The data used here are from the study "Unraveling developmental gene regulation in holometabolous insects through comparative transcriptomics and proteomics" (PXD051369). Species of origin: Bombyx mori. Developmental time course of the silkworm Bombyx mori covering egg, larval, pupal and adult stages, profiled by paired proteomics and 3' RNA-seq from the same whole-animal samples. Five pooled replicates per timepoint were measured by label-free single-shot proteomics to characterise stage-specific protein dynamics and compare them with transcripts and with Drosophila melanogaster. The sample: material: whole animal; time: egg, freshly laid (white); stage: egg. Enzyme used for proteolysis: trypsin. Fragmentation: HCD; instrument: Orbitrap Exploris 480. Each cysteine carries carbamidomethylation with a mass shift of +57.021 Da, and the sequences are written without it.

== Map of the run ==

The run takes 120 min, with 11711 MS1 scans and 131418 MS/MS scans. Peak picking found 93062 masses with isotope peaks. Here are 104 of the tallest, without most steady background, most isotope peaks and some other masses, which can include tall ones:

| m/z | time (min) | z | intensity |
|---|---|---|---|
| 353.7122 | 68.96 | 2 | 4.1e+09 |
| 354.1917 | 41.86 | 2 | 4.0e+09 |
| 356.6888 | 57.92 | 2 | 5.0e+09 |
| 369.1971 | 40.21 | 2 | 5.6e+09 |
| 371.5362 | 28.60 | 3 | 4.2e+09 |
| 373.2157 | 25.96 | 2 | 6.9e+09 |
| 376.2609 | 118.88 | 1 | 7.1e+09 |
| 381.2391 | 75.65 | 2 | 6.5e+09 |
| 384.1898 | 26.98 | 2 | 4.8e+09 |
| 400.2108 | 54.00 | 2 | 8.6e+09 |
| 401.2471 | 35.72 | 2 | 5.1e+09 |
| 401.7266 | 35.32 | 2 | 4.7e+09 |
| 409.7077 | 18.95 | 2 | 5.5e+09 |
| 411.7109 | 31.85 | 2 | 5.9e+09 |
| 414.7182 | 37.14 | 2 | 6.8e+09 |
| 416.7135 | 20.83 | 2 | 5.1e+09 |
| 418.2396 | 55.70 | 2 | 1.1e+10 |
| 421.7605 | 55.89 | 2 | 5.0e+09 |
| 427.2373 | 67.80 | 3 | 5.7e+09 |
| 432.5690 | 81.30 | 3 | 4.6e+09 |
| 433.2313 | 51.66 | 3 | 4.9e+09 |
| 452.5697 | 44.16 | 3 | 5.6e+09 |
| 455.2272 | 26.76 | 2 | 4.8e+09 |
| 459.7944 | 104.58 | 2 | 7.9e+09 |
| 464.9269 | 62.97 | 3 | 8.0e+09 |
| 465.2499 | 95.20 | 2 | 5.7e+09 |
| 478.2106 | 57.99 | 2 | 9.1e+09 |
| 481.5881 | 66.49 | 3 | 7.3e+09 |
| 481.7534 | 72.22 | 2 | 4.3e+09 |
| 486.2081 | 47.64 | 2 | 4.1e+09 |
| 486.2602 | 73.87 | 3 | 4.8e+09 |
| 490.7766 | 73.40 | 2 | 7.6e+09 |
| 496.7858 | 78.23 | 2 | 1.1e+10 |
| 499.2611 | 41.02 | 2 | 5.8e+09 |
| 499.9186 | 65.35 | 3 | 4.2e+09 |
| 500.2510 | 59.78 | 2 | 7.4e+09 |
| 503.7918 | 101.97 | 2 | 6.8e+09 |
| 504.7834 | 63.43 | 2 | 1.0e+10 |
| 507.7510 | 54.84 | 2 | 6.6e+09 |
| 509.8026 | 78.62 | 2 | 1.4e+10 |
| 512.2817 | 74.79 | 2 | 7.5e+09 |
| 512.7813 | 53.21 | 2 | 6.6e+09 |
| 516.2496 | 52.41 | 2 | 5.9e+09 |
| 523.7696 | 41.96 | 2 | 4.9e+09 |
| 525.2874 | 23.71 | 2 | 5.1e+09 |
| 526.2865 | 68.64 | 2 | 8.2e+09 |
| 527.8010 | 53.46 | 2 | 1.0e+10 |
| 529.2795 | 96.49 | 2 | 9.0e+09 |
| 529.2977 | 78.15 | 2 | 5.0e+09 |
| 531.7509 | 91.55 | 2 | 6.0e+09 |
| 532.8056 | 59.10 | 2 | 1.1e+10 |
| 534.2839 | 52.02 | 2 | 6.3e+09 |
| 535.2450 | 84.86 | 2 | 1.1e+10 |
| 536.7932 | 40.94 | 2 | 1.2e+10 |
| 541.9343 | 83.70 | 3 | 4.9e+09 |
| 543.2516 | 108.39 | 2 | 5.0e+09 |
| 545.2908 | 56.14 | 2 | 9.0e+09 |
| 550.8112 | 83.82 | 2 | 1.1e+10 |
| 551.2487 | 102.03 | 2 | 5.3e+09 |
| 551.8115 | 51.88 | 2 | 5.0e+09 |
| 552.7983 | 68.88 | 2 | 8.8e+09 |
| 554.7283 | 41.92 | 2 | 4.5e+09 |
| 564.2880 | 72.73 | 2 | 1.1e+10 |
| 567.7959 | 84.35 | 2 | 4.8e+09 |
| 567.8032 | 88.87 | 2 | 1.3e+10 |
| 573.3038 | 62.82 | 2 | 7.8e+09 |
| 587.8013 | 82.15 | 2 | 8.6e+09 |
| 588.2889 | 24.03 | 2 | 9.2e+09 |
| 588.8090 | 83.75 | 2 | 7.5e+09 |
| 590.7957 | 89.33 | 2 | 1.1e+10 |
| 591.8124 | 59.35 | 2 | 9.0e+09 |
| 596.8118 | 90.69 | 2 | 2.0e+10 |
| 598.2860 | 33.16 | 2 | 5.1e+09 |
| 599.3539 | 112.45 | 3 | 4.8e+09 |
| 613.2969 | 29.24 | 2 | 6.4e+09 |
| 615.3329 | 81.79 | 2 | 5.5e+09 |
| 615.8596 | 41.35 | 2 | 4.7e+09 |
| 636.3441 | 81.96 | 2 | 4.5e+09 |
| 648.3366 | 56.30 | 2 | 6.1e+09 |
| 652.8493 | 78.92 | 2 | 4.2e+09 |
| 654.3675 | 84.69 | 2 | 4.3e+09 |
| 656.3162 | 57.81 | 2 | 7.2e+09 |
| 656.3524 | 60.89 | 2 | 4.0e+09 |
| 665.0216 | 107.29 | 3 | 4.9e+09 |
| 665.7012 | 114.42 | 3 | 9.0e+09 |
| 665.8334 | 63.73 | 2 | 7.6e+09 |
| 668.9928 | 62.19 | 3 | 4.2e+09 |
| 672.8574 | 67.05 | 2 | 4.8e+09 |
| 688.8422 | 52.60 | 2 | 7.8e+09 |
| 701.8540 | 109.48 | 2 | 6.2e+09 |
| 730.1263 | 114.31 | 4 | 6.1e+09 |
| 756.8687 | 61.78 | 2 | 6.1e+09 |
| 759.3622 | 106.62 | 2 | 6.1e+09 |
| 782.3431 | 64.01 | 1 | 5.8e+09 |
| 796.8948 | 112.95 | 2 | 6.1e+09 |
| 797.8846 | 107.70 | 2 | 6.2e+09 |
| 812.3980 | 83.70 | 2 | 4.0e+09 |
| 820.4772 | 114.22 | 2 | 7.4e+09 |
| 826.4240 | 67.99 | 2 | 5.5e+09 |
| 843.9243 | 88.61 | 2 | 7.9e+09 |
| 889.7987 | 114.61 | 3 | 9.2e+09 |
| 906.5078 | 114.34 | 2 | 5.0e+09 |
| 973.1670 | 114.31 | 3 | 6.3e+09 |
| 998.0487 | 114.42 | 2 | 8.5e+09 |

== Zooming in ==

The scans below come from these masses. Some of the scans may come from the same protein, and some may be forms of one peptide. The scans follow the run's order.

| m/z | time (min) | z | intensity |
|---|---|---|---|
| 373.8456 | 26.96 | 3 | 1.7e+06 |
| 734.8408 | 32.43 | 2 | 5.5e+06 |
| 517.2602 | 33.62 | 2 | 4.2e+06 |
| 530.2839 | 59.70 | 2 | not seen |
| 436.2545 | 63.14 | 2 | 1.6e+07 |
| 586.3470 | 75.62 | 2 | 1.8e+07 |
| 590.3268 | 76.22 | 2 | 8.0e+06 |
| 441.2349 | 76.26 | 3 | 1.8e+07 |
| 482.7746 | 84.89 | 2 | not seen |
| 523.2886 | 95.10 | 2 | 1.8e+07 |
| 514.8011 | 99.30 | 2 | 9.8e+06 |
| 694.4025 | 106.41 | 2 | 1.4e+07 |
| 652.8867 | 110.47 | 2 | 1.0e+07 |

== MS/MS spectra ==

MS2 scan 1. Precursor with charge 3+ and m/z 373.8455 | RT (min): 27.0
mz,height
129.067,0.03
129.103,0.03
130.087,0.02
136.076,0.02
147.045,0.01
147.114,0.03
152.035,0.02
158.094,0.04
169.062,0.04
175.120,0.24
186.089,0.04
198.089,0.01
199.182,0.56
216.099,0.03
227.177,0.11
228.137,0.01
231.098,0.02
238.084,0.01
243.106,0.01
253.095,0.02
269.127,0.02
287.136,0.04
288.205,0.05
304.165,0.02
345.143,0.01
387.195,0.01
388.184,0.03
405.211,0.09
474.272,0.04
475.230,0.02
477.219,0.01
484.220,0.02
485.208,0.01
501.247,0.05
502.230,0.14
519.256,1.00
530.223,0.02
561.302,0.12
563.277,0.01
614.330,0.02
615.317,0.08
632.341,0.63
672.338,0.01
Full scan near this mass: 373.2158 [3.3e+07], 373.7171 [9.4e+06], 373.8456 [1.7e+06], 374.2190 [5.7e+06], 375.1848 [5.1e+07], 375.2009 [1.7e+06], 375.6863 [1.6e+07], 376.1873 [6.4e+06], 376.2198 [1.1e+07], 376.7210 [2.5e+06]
Peaks accounted for: none made
Leading candidate: unknown

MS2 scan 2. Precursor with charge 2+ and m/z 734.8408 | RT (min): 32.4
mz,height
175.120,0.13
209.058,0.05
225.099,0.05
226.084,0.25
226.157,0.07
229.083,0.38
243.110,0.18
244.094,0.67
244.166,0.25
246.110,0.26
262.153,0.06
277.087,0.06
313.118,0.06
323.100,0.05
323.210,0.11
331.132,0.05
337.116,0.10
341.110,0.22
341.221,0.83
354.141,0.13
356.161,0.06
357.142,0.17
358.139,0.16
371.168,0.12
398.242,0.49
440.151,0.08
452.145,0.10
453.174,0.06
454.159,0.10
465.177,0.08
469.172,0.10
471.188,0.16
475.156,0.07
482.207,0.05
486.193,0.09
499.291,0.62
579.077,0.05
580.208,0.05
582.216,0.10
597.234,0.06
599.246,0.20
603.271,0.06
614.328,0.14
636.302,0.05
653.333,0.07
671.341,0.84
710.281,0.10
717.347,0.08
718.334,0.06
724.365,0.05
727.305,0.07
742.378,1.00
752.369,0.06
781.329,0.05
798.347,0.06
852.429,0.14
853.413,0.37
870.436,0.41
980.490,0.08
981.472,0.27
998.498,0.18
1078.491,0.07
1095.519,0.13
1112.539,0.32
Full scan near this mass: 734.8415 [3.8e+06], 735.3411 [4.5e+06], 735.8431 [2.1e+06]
Peaks accounted for: 244.17 (y2), 341.22 (y3), 398.24 (y4), 499.29 (y5), 671.34 (y7), 742.38 (y8), 870.44 (y9), 998.50 (y10), 1112.54 (y11), 229.08 (b2), 357.14 (b3), 471.19 (b4), 599.25 (b5), 727.31 (b6), 798.35 (b7), 226.16 (y2-H2O), 323.21 (y3-H2O), 653.33 (y7-H2O), 724.37 (y8-H2O), 852.43 (y9-H2O), 853.41 (y9-NH3), 980.49 (y10-H2O), 981.47 (y10-NH3), 1095.52 (y11-NH3), 453.17 (b4-H2O), 454.16 (b4-NH3), 582.22 (b5-NH3), 710.28 (b6-NH3), 243.11 (internal QN), 244.09 (internal DQ), 358.14 (internal DQN), 371.17 (internal QNQ)
Leading candidate: (ac)-ADQNQQAGDTGPPK (very strong)
Source protein: Krueppel homolog 2 (A0A8R2AL93)

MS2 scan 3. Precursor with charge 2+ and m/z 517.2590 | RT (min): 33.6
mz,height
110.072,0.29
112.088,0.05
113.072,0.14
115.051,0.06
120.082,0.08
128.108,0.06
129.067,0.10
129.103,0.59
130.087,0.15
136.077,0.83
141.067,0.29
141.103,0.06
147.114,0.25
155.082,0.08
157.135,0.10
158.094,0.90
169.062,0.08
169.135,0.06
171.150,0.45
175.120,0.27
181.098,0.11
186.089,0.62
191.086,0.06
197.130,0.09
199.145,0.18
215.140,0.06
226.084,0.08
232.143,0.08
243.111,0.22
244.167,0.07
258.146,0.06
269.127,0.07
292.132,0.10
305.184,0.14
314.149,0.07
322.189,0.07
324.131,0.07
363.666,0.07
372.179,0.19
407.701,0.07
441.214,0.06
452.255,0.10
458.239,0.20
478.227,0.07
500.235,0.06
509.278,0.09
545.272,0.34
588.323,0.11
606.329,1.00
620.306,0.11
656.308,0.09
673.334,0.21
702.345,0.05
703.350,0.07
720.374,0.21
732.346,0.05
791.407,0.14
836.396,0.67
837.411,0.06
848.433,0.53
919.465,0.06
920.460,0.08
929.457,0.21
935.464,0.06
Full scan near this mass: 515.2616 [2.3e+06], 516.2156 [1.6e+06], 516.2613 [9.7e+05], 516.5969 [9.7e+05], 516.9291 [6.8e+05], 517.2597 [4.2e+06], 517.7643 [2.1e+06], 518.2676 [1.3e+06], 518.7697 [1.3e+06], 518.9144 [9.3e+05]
Peaks accounted for: 147.11 (y1), 305.18 (y3), 452.26 (y4), 509.28 (y5), 606.33 (y6), 720.37 (y7), 791.41 (y8), 848.43 (y9), 919.47 (y10), 186.09 (b2), 243.11 (b3), 314.15 (b4), 129.10 (y1-H2O), 130.09 (y1-NH3), 588.32 (y6-H2O), 703.35 (y7-NH3), 169.06 (b2-NH3), 226.08 (b3-NH3), 158.09 (a2), 129.07 (internal AG), 155.08 (internal PG), 269.13 (internal NPG), 120.08 (imm(F))
Leading candidate: NAGANPGFGTK (very strong)
Source protein: Mitochondrial 2-oxoglutarate/malate carrier protein (101740913, A0A8R2AL72)

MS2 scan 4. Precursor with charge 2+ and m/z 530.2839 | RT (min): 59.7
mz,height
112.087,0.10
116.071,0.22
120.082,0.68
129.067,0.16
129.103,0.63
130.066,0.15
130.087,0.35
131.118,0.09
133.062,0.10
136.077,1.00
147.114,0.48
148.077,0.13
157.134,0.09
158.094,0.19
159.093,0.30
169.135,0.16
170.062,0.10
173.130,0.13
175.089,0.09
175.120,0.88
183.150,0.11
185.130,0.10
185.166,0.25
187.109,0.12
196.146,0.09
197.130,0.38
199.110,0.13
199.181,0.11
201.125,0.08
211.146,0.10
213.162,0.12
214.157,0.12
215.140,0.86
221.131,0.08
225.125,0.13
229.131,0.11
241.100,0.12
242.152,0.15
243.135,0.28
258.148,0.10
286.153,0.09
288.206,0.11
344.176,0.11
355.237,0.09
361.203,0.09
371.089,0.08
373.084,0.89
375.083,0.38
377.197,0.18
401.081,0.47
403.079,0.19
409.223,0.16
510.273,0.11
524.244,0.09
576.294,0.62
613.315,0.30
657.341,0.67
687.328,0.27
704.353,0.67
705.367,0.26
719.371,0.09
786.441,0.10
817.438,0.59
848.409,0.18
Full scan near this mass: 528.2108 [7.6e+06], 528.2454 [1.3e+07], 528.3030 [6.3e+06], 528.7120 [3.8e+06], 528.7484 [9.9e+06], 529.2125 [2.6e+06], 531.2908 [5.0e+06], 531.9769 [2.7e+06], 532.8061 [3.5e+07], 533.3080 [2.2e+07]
Peaks accounted for: 175.12 (y1), 361.20 (y2), 576.29 (y4), 704.35 (y5), 817.44 (y6), 409.22 (y6²⁺), 243.14 (b2), 158.09 (y1-NH3), 344.18 (y2-NH3), 687.33 (y5-NH3), 225.13 (b2-H2O), 215.14 (a2), 355.24 (internal IIQ), 112.09 (imm(R-NH3)), 159.09 (imm(W))
Leading candidate: EIIQSQWR (strong)
Source protein: Peroxisomal leader peptide-processing protease (A0A8R2AH89)

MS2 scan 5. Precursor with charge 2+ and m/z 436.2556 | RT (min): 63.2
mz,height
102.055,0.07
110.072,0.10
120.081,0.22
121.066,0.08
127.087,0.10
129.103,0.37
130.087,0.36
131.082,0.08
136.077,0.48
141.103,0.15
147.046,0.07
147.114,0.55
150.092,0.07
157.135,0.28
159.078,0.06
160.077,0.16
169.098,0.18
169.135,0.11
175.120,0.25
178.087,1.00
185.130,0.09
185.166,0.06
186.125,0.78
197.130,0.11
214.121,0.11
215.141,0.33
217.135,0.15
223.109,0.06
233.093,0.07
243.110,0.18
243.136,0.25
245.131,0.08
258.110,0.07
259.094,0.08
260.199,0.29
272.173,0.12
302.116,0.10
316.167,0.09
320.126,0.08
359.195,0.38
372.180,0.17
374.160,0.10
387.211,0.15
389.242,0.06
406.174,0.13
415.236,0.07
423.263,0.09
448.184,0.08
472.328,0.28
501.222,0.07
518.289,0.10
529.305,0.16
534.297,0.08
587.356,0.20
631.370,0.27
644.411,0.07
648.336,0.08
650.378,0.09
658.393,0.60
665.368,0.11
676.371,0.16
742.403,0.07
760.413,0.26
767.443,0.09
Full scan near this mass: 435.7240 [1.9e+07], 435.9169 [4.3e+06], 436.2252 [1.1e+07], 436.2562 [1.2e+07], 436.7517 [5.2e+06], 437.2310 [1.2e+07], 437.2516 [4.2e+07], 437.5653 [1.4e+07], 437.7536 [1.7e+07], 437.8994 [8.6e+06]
Peaks accounted for: 175.12 (y1), 472.33 (y4), 587.36 (y5), 658.39 (y6), 214.12 (b2), 186.13 (a2)
Leading candidate: NVADALIR (very strong)
Source protein: Mitochondrial 2-oxoglutarate/malate carrier protein (101740913, A0A8R2AL72)

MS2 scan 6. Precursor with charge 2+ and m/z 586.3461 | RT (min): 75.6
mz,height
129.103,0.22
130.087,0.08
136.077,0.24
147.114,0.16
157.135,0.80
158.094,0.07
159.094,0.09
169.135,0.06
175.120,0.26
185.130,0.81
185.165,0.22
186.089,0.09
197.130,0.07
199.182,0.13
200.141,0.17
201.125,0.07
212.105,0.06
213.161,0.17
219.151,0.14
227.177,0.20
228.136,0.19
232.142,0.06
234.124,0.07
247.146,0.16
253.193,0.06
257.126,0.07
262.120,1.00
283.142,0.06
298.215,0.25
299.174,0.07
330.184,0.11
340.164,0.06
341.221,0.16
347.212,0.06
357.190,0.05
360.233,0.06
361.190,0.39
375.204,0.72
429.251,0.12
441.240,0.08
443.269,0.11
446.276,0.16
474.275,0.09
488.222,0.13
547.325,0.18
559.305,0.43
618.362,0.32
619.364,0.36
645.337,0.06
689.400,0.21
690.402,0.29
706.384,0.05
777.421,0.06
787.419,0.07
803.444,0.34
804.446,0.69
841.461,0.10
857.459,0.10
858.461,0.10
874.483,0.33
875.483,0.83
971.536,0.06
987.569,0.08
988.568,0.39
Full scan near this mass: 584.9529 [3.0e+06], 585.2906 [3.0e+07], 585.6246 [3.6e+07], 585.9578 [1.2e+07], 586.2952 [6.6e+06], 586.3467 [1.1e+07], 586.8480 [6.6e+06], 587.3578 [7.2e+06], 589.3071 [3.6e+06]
Peaks accounted for: 175.12 (y1), 446.28 (y4), 547.33 (y5), 618.36 (y6), 689.40 (y7), 803.44 (y8), 874.48 (y9), 987.57 (y10), 185.13 (b2), 298.22 (b3), 158.09 (y1-NH3), 429.25 (y4-NH3), 857.46 (y9-NH3), 157.14 (a2), 257.13 (internal ANA), 299.17 (internal LAN), 858.46 (y9-NH3 M+1)
Leading candidate: ALLANAATSALR (very strong)
Source protein: Krueppel homolog 2 (A0A8R2AL93)

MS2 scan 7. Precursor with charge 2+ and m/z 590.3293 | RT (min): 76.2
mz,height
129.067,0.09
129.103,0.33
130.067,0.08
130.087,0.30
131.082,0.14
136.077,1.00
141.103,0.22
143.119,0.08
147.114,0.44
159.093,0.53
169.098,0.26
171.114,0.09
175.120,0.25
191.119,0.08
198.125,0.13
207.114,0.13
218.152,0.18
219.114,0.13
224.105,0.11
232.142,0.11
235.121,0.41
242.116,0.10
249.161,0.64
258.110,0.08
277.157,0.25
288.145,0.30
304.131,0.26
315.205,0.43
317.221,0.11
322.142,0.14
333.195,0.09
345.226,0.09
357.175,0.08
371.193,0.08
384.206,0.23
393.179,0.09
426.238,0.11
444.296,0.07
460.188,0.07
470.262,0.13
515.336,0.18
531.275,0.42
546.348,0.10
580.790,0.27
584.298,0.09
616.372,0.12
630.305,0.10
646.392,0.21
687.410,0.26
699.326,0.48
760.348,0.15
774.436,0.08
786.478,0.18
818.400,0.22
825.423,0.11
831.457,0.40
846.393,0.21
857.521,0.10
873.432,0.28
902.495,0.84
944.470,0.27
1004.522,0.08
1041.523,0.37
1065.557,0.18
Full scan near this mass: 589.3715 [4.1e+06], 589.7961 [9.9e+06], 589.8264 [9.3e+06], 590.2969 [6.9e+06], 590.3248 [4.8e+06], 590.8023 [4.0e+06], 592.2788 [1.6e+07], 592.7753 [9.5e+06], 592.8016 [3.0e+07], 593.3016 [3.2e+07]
Peaks accounted for: 147.11 (y1), 218.15 (y2), 317.22 (y3), 616.37 (y6), 687.41 (y7), 786.48 (y8), 857.52 (y9), 322.14 (b3), 393.18 (b4), 129.10 (y1-H2O), 130.09 (y1-NH3), 304.13 (b3-H2O)
Leading candidate: SSFAVAGEIVAK selected as M+1 (very strong)
Source protein: Mitochondrial 2-oxoglutarate/malate carrier protein (101740913, A0A8R2AL72)

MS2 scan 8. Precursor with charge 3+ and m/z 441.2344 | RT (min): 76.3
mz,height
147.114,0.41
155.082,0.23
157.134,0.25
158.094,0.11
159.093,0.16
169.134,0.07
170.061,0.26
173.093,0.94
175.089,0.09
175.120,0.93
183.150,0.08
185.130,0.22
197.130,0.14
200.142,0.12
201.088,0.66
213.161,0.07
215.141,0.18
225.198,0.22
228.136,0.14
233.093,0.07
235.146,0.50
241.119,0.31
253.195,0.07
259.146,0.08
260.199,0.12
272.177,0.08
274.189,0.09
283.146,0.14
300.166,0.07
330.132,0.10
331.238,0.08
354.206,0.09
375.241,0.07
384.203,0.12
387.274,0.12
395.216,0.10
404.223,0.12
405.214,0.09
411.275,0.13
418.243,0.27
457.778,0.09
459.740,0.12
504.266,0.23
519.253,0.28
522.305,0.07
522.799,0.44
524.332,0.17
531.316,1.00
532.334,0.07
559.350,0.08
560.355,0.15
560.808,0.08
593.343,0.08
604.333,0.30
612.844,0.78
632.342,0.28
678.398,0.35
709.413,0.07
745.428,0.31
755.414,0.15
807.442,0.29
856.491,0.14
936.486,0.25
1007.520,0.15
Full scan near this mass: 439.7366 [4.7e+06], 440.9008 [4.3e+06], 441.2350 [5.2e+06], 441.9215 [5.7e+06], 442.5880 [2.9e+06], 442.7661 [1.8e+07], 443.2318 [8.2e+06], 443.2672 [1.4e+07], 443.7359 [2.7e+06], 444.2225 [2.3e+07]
Peaks accounted for: 175.12 (y1), 418.24 (y3), 678.40 (y5), 807.44 (y6), 404.22 (y6²⁺), 936.49 (y7), 1007.52 (y8), 504.27 (y8²⁺), 560.81 (y9²⁺), 201.09 (b2), 158.09 (y1-NH3), 395.22 (y6-H2O²⁺), 459.74 (y7-H2O²⁺), 173.09 (a2), 330.13 (internal AEE)
Leading candidate: AELAEEFLKDR selected as M+1 (very strong)
Source protein: Ubiquitin-conjugating enzyme E2-18 kDa (692788, Q2Q469)

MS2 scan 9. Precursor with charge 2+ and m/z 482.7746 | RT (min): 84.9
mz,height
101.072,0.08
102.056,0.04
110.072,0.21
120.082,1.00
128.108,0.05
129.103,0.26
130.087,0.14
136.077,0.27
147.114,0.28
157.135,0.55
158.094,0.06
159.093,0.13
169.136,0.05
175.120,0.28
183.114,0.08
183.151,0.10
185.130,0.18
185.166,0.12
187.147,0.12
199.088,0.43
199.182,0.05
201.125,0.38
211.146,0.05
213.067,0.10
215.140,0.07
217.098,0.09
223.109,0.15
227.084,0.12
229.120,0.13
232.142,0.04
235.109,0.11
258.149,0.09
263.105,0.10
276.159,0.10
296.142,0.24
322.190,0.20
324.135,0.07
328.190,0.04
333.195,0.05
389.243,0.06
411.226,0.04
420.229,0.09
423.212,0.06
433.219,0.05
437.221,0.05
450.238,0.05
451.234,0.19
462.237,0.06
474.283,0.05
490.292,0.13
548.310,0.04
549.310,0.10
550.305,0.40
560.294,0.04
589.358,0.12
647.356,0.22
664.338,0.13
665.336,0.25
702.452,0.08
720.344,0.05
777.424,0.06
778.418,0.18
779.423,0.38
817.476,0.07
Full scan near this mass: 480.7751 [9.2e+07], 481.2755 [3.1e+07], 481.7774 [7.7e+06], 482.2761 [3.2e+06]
Peaks accounted for: 147.11 (y1), 276.16 (y2), 389.24 (y3), 490.29 (y4), 589.36 (y5), 702.45 (y6), 817.48 (y7), 263.11 (b2), 129.10 (y1-H2O), 130.09 (y1-NH3), 258.15 (y2-H2O), 235.11 (a2), 328.19 (internal DIV), 102.06 (imm(E)), 120.08 (imm(F))
Leading candidate: FDIVTLEK (very strong)
Source protein: CULT domain-containing protein (A0A8R1WFT1)

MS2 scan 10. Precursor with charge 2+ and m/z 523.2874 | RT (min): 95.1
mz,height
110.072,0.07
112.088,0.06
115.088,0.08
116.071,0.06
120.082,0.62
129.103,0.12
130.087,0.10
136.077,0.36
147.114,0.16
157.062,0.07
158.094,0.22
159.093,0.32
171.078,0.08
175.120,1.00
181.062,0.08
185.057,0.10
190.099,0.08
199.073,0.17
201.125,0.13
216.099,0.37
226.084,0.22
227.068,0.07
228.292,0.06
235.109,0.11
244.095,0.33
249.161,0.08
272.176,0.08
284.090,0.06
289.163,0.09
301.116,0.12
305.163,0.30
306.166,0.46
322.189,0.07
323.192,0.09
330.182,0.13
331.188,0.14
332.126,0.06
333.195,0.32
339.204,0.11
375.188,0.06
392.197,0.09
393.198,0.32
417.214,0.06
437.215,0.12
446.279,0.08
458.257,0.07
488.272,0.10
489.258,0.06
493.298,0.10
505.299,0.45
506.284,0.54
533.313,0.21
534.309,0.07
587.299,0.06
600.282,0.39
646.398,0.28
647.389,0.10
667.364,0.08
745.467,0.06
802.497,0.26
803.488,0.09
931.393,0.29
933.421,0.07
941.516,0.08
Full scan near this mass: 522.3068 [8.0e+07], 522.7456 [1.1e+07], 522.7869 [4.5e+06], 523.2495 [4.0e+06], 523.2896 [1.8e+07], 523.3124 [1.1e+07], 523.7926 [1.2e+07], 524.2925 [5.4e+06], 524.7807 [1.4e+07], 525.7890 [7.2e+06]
Peaks accounted for: 147.11 (y1), 333.20 (y2), 446.28 (y3), 533.31 (y4), 646.40 (y5), 745.47 (y6), 244.10 (b2), 301.12 (b3), 129.10 (y1-H2O), 130.09 (y1-NH3), 226.08 (b2-H2O), 227.07 (b2-NH3), 284.09 (b3-NH3), 216.10 (a2), 159.09 (imm(W))
Leading candidate: NEGVLSLWK (strong)
Source protein: Mitochondrial 2-oxoglutarate/malate carrier protein (101740913, A0A8R2AL72)

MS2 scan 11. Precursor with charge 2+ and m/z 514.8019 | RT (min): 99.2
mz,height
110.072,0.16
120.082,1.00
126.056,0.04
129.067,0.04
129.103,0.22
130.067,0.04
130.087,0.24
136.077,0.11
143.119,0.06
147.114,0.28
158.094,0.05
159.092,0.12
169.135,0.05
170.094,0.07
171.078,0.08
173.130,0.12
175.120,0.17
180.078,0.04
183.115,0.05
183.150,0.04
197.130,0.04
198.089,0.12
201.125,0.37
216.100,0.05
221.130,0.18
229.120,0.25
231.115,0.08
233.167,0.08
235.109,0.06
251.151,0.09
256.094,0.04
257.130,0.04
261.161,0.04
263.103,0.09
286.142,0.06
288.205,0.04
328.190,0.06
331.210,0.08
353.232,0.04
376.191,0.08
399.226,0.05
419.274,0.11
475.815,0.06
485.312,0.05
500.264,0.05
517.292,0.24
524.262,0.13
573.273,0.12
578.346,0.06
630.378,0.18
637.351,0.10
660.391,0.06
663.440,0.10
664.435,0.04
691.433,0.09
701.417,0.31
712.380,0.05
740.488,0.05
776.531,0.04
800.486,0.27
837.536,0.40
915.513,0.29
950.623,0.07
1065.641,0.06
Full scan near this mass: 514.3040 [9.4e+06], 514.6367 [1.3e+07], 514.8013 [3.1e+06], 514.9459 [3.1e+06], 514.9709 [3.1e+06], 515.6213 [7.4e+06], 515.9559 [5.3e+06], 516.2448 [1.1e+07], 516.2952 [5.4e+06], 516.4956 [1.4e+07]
Peaks accounted for: 175.12 (y1), 331.21 (y3), 517.29 (y4), 630.38 (y5), 701.42 (y6), 800.49 (y7), 915.51 (y8), 229.12 (b2), 328.19 (b3), 399.23 (b4), 158.09 (y1-NH3), 500.26 (y4-NH3), 201.13 (a2), 286.14 (internal DVA), 159.09 (imm(W))
Leading candidate: IDVALWGVR (very strong)
Source protein: Krueppel homolog 2 (A0A8R2AL93)

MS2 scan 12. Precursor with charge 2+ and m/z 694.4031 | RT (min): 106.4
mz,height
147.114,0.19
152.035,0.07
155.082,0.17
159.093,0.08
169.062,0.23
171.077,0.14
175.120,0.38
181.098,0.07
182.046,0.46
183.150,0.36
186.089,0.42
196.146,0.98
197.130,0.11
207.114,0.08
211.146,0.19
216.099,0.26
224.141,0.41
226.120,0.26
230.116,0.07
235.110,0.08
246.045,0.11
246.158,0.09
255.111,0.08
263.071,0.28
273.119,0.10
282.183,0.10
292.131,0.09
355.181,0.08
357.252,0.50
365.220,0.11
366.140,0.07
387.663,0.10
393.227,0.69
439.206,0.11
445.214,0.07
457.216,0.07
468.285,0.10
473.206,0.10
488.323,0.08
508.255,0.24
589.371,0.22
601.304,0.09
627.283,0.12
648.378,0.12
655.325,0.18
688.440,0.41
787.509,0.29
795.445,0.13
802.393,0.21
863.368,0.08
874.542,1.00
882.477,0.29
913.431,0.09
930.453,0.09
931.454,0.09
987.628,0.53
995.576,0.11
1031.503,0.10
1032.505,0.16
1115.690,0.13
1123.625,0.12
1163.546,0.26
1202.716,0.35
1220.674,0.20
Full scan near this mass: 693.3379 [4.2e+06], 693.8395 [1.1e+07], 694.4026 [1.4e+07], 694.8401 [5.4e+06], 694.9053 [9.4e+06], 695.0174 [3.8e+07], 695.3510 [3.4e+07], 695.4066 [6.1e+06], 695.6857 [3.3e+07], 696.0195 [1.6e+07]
Peaks accounted for: 175.12 (y1), 488.32 (y4), 589.37 (y5), 688.44 (y6), 787.51 (y7), 874.54 (y8), 987.63 (y9), 1115.69 (y10), 1202.72 (y11), 186.09 (b2), 273.12 (b3), 601.30 (b6), 169.06 (b2-NH3), 255.11 (b3-H2O), 882.48 (b9-H2O)
Leading candidate: GQSQLSVVTSLLR (very strong)
Source protein: Mitochondrial 2-oxoglutarate/malate carrier protein (101740913, A0A8R2AL72)
Probably co-isolated: DM(ox)PIATM(ox)APGALSFYQPLK/3 at m/z 695.02, with 147.11 (y1), 263.07 (b2), 357.25 (y3), 473.21 (b4), 648.38 (y5), 795.45 (y6), 863.37 (b8), 1123.63 (y10), 1220.67 (y11)

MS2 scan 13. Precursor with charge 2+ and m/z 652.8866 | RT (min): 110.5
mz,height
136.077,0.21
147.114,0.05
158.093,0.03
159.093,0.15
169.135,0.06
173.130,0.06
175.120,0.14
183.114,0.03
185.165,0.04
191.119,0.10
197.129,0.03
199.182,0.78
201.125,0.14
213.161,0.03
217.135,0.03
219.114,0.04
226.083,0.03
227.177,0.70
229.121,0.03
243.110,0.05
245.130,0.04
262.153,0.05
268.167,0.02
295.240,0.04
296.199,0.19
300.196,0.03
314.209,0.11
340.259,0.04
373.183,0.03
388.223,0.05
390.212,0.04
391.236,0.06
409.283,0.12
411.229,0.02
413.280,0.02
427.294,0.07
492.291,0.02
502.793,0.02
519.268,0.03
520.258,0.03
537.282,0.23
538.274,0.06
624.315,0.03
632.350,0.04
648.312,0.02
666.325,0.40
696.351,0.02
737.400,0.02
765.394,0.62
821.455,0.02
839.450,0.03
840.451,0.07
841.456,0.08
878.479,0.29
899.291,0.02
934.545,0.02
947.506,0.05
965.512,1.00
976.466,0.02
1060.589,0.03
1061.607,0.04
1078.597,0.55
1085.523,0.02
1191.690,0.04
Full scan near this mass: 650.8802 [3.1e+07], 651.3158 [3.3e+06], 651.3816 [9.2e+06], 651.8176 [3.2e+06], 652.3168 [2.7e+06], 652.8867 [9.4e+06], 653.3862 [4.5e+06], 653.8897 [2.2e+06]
Peaks accounted for: 175.12 (y1), 262.15 (y2), 390.21 (y3), 537.28 (y4), 666.33 (y5), 765.39 (y6), 878.48 (y7), 965.51 (y8), 1078.60 (y9), 1191.69 (y10), 227.18 (b2), 340.26 (b3), 427.29 (b4), 158.09 (y1-NH3), 373.18 (y3-NH3), 519.27 (y4-H2O), 520.26 (y4-NH3), 648.31 (y5-H2O), 947.51 (y8-H2O), 1060.59 (y9-H2O), 409.28 (b4-H2O), 199.18 (a2), 173.13 (internal IS-CO), 183.11 (internal IS-H2O), 185.17 (internal LV-CO), 201.13 (internal IS), 213.16 (internal LV), 229.12 (internal VE), 296.20 (internal LIS-H2O), 300.20 (internal SLV), 314.21 (internal LIS), 413.28 (internal ISLV)
Leading candidate: LLISLVEFQSR (very strong)
Source protein: Krueppel homolog 2 (A0A8R2AL93)

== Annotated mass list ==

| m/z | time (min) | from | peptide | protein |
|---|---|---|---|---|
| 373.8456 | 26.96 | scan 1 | no label | - |
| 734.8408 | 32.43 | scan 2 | (ac)-ADQNQQAGDTGPPK | Krueppel homolog 2 (A0A8R2AL93) |
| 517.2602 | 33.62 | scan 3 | NAGANPGFGTK | Mitochondrial 2-oxoglutarate/malate carrier protein (A0A8R2AL72) |
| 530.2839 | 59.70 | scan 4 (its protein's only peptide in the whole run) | EIIQSQWR | Peroxisomal leader peptide-processing protease (A0A8R2AH89) (rests on one peptide) |
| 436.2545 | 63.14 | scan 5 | NVADALIR | Mitochondrial 2-oxoglutarate/malate carrier protein (A0A8R2AL72) |
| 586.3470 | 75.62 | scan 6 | ALLANAATSALR | Krueppel homolog 2 (A0A8R2AL93) |
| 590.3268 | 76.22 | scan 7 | SSFAVAGEIVAK selected as M+1 | Mitochondrial 2-oxoglutarate/malate carrier protein (A0A8R2AL72) |
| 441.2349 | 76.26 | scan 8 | AELAEEFLKDR selected as M+1 | Ubiquitin-conjugating enzyme E2-18 kDa (Q2Q469) |
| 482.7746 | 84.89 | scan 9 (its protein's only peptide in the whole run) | FDIVTLEK | CULT domain-containing protein (A0A8R1WFT1) (rests on one peptide) |
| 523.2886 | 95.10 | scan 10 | NEGVLSLWK | Mitochondrial 2-oxoglutarate/malate carrier protein (A0A8R2AL72) |
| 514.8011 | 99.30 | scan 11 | IDVALWGVR | Krueppel homolog 2 (A0A8R2AL93) |
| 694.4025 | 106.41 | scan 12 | GQSQLSVVTSLLR | Mitochondrial 2-oxoglutarate/malate carrier protein (A0A8R2AL72) |
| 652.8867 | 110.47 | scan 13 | LLISLVEFQSR | Krueppel homolog 2 (A0A8R2AL93) |

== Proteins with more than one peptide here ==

- Scans 2, 6, 11 and 13: 4 peptides of Krueppel homolog 2 (A0A8R2AL93). These scans cover residues 2-15, 29-37, 62-73 and 150-160 of its 257 residues.
- Scans 3, 5, 7, 10 and 12: 5 peptides of Mitochondrial 2-oxoglutarate/malate carrier protein (101740913, A0A8R2AL72). These scans cover residues 52-63, 102-112, 153-160 and 241-262 of its 293 residues.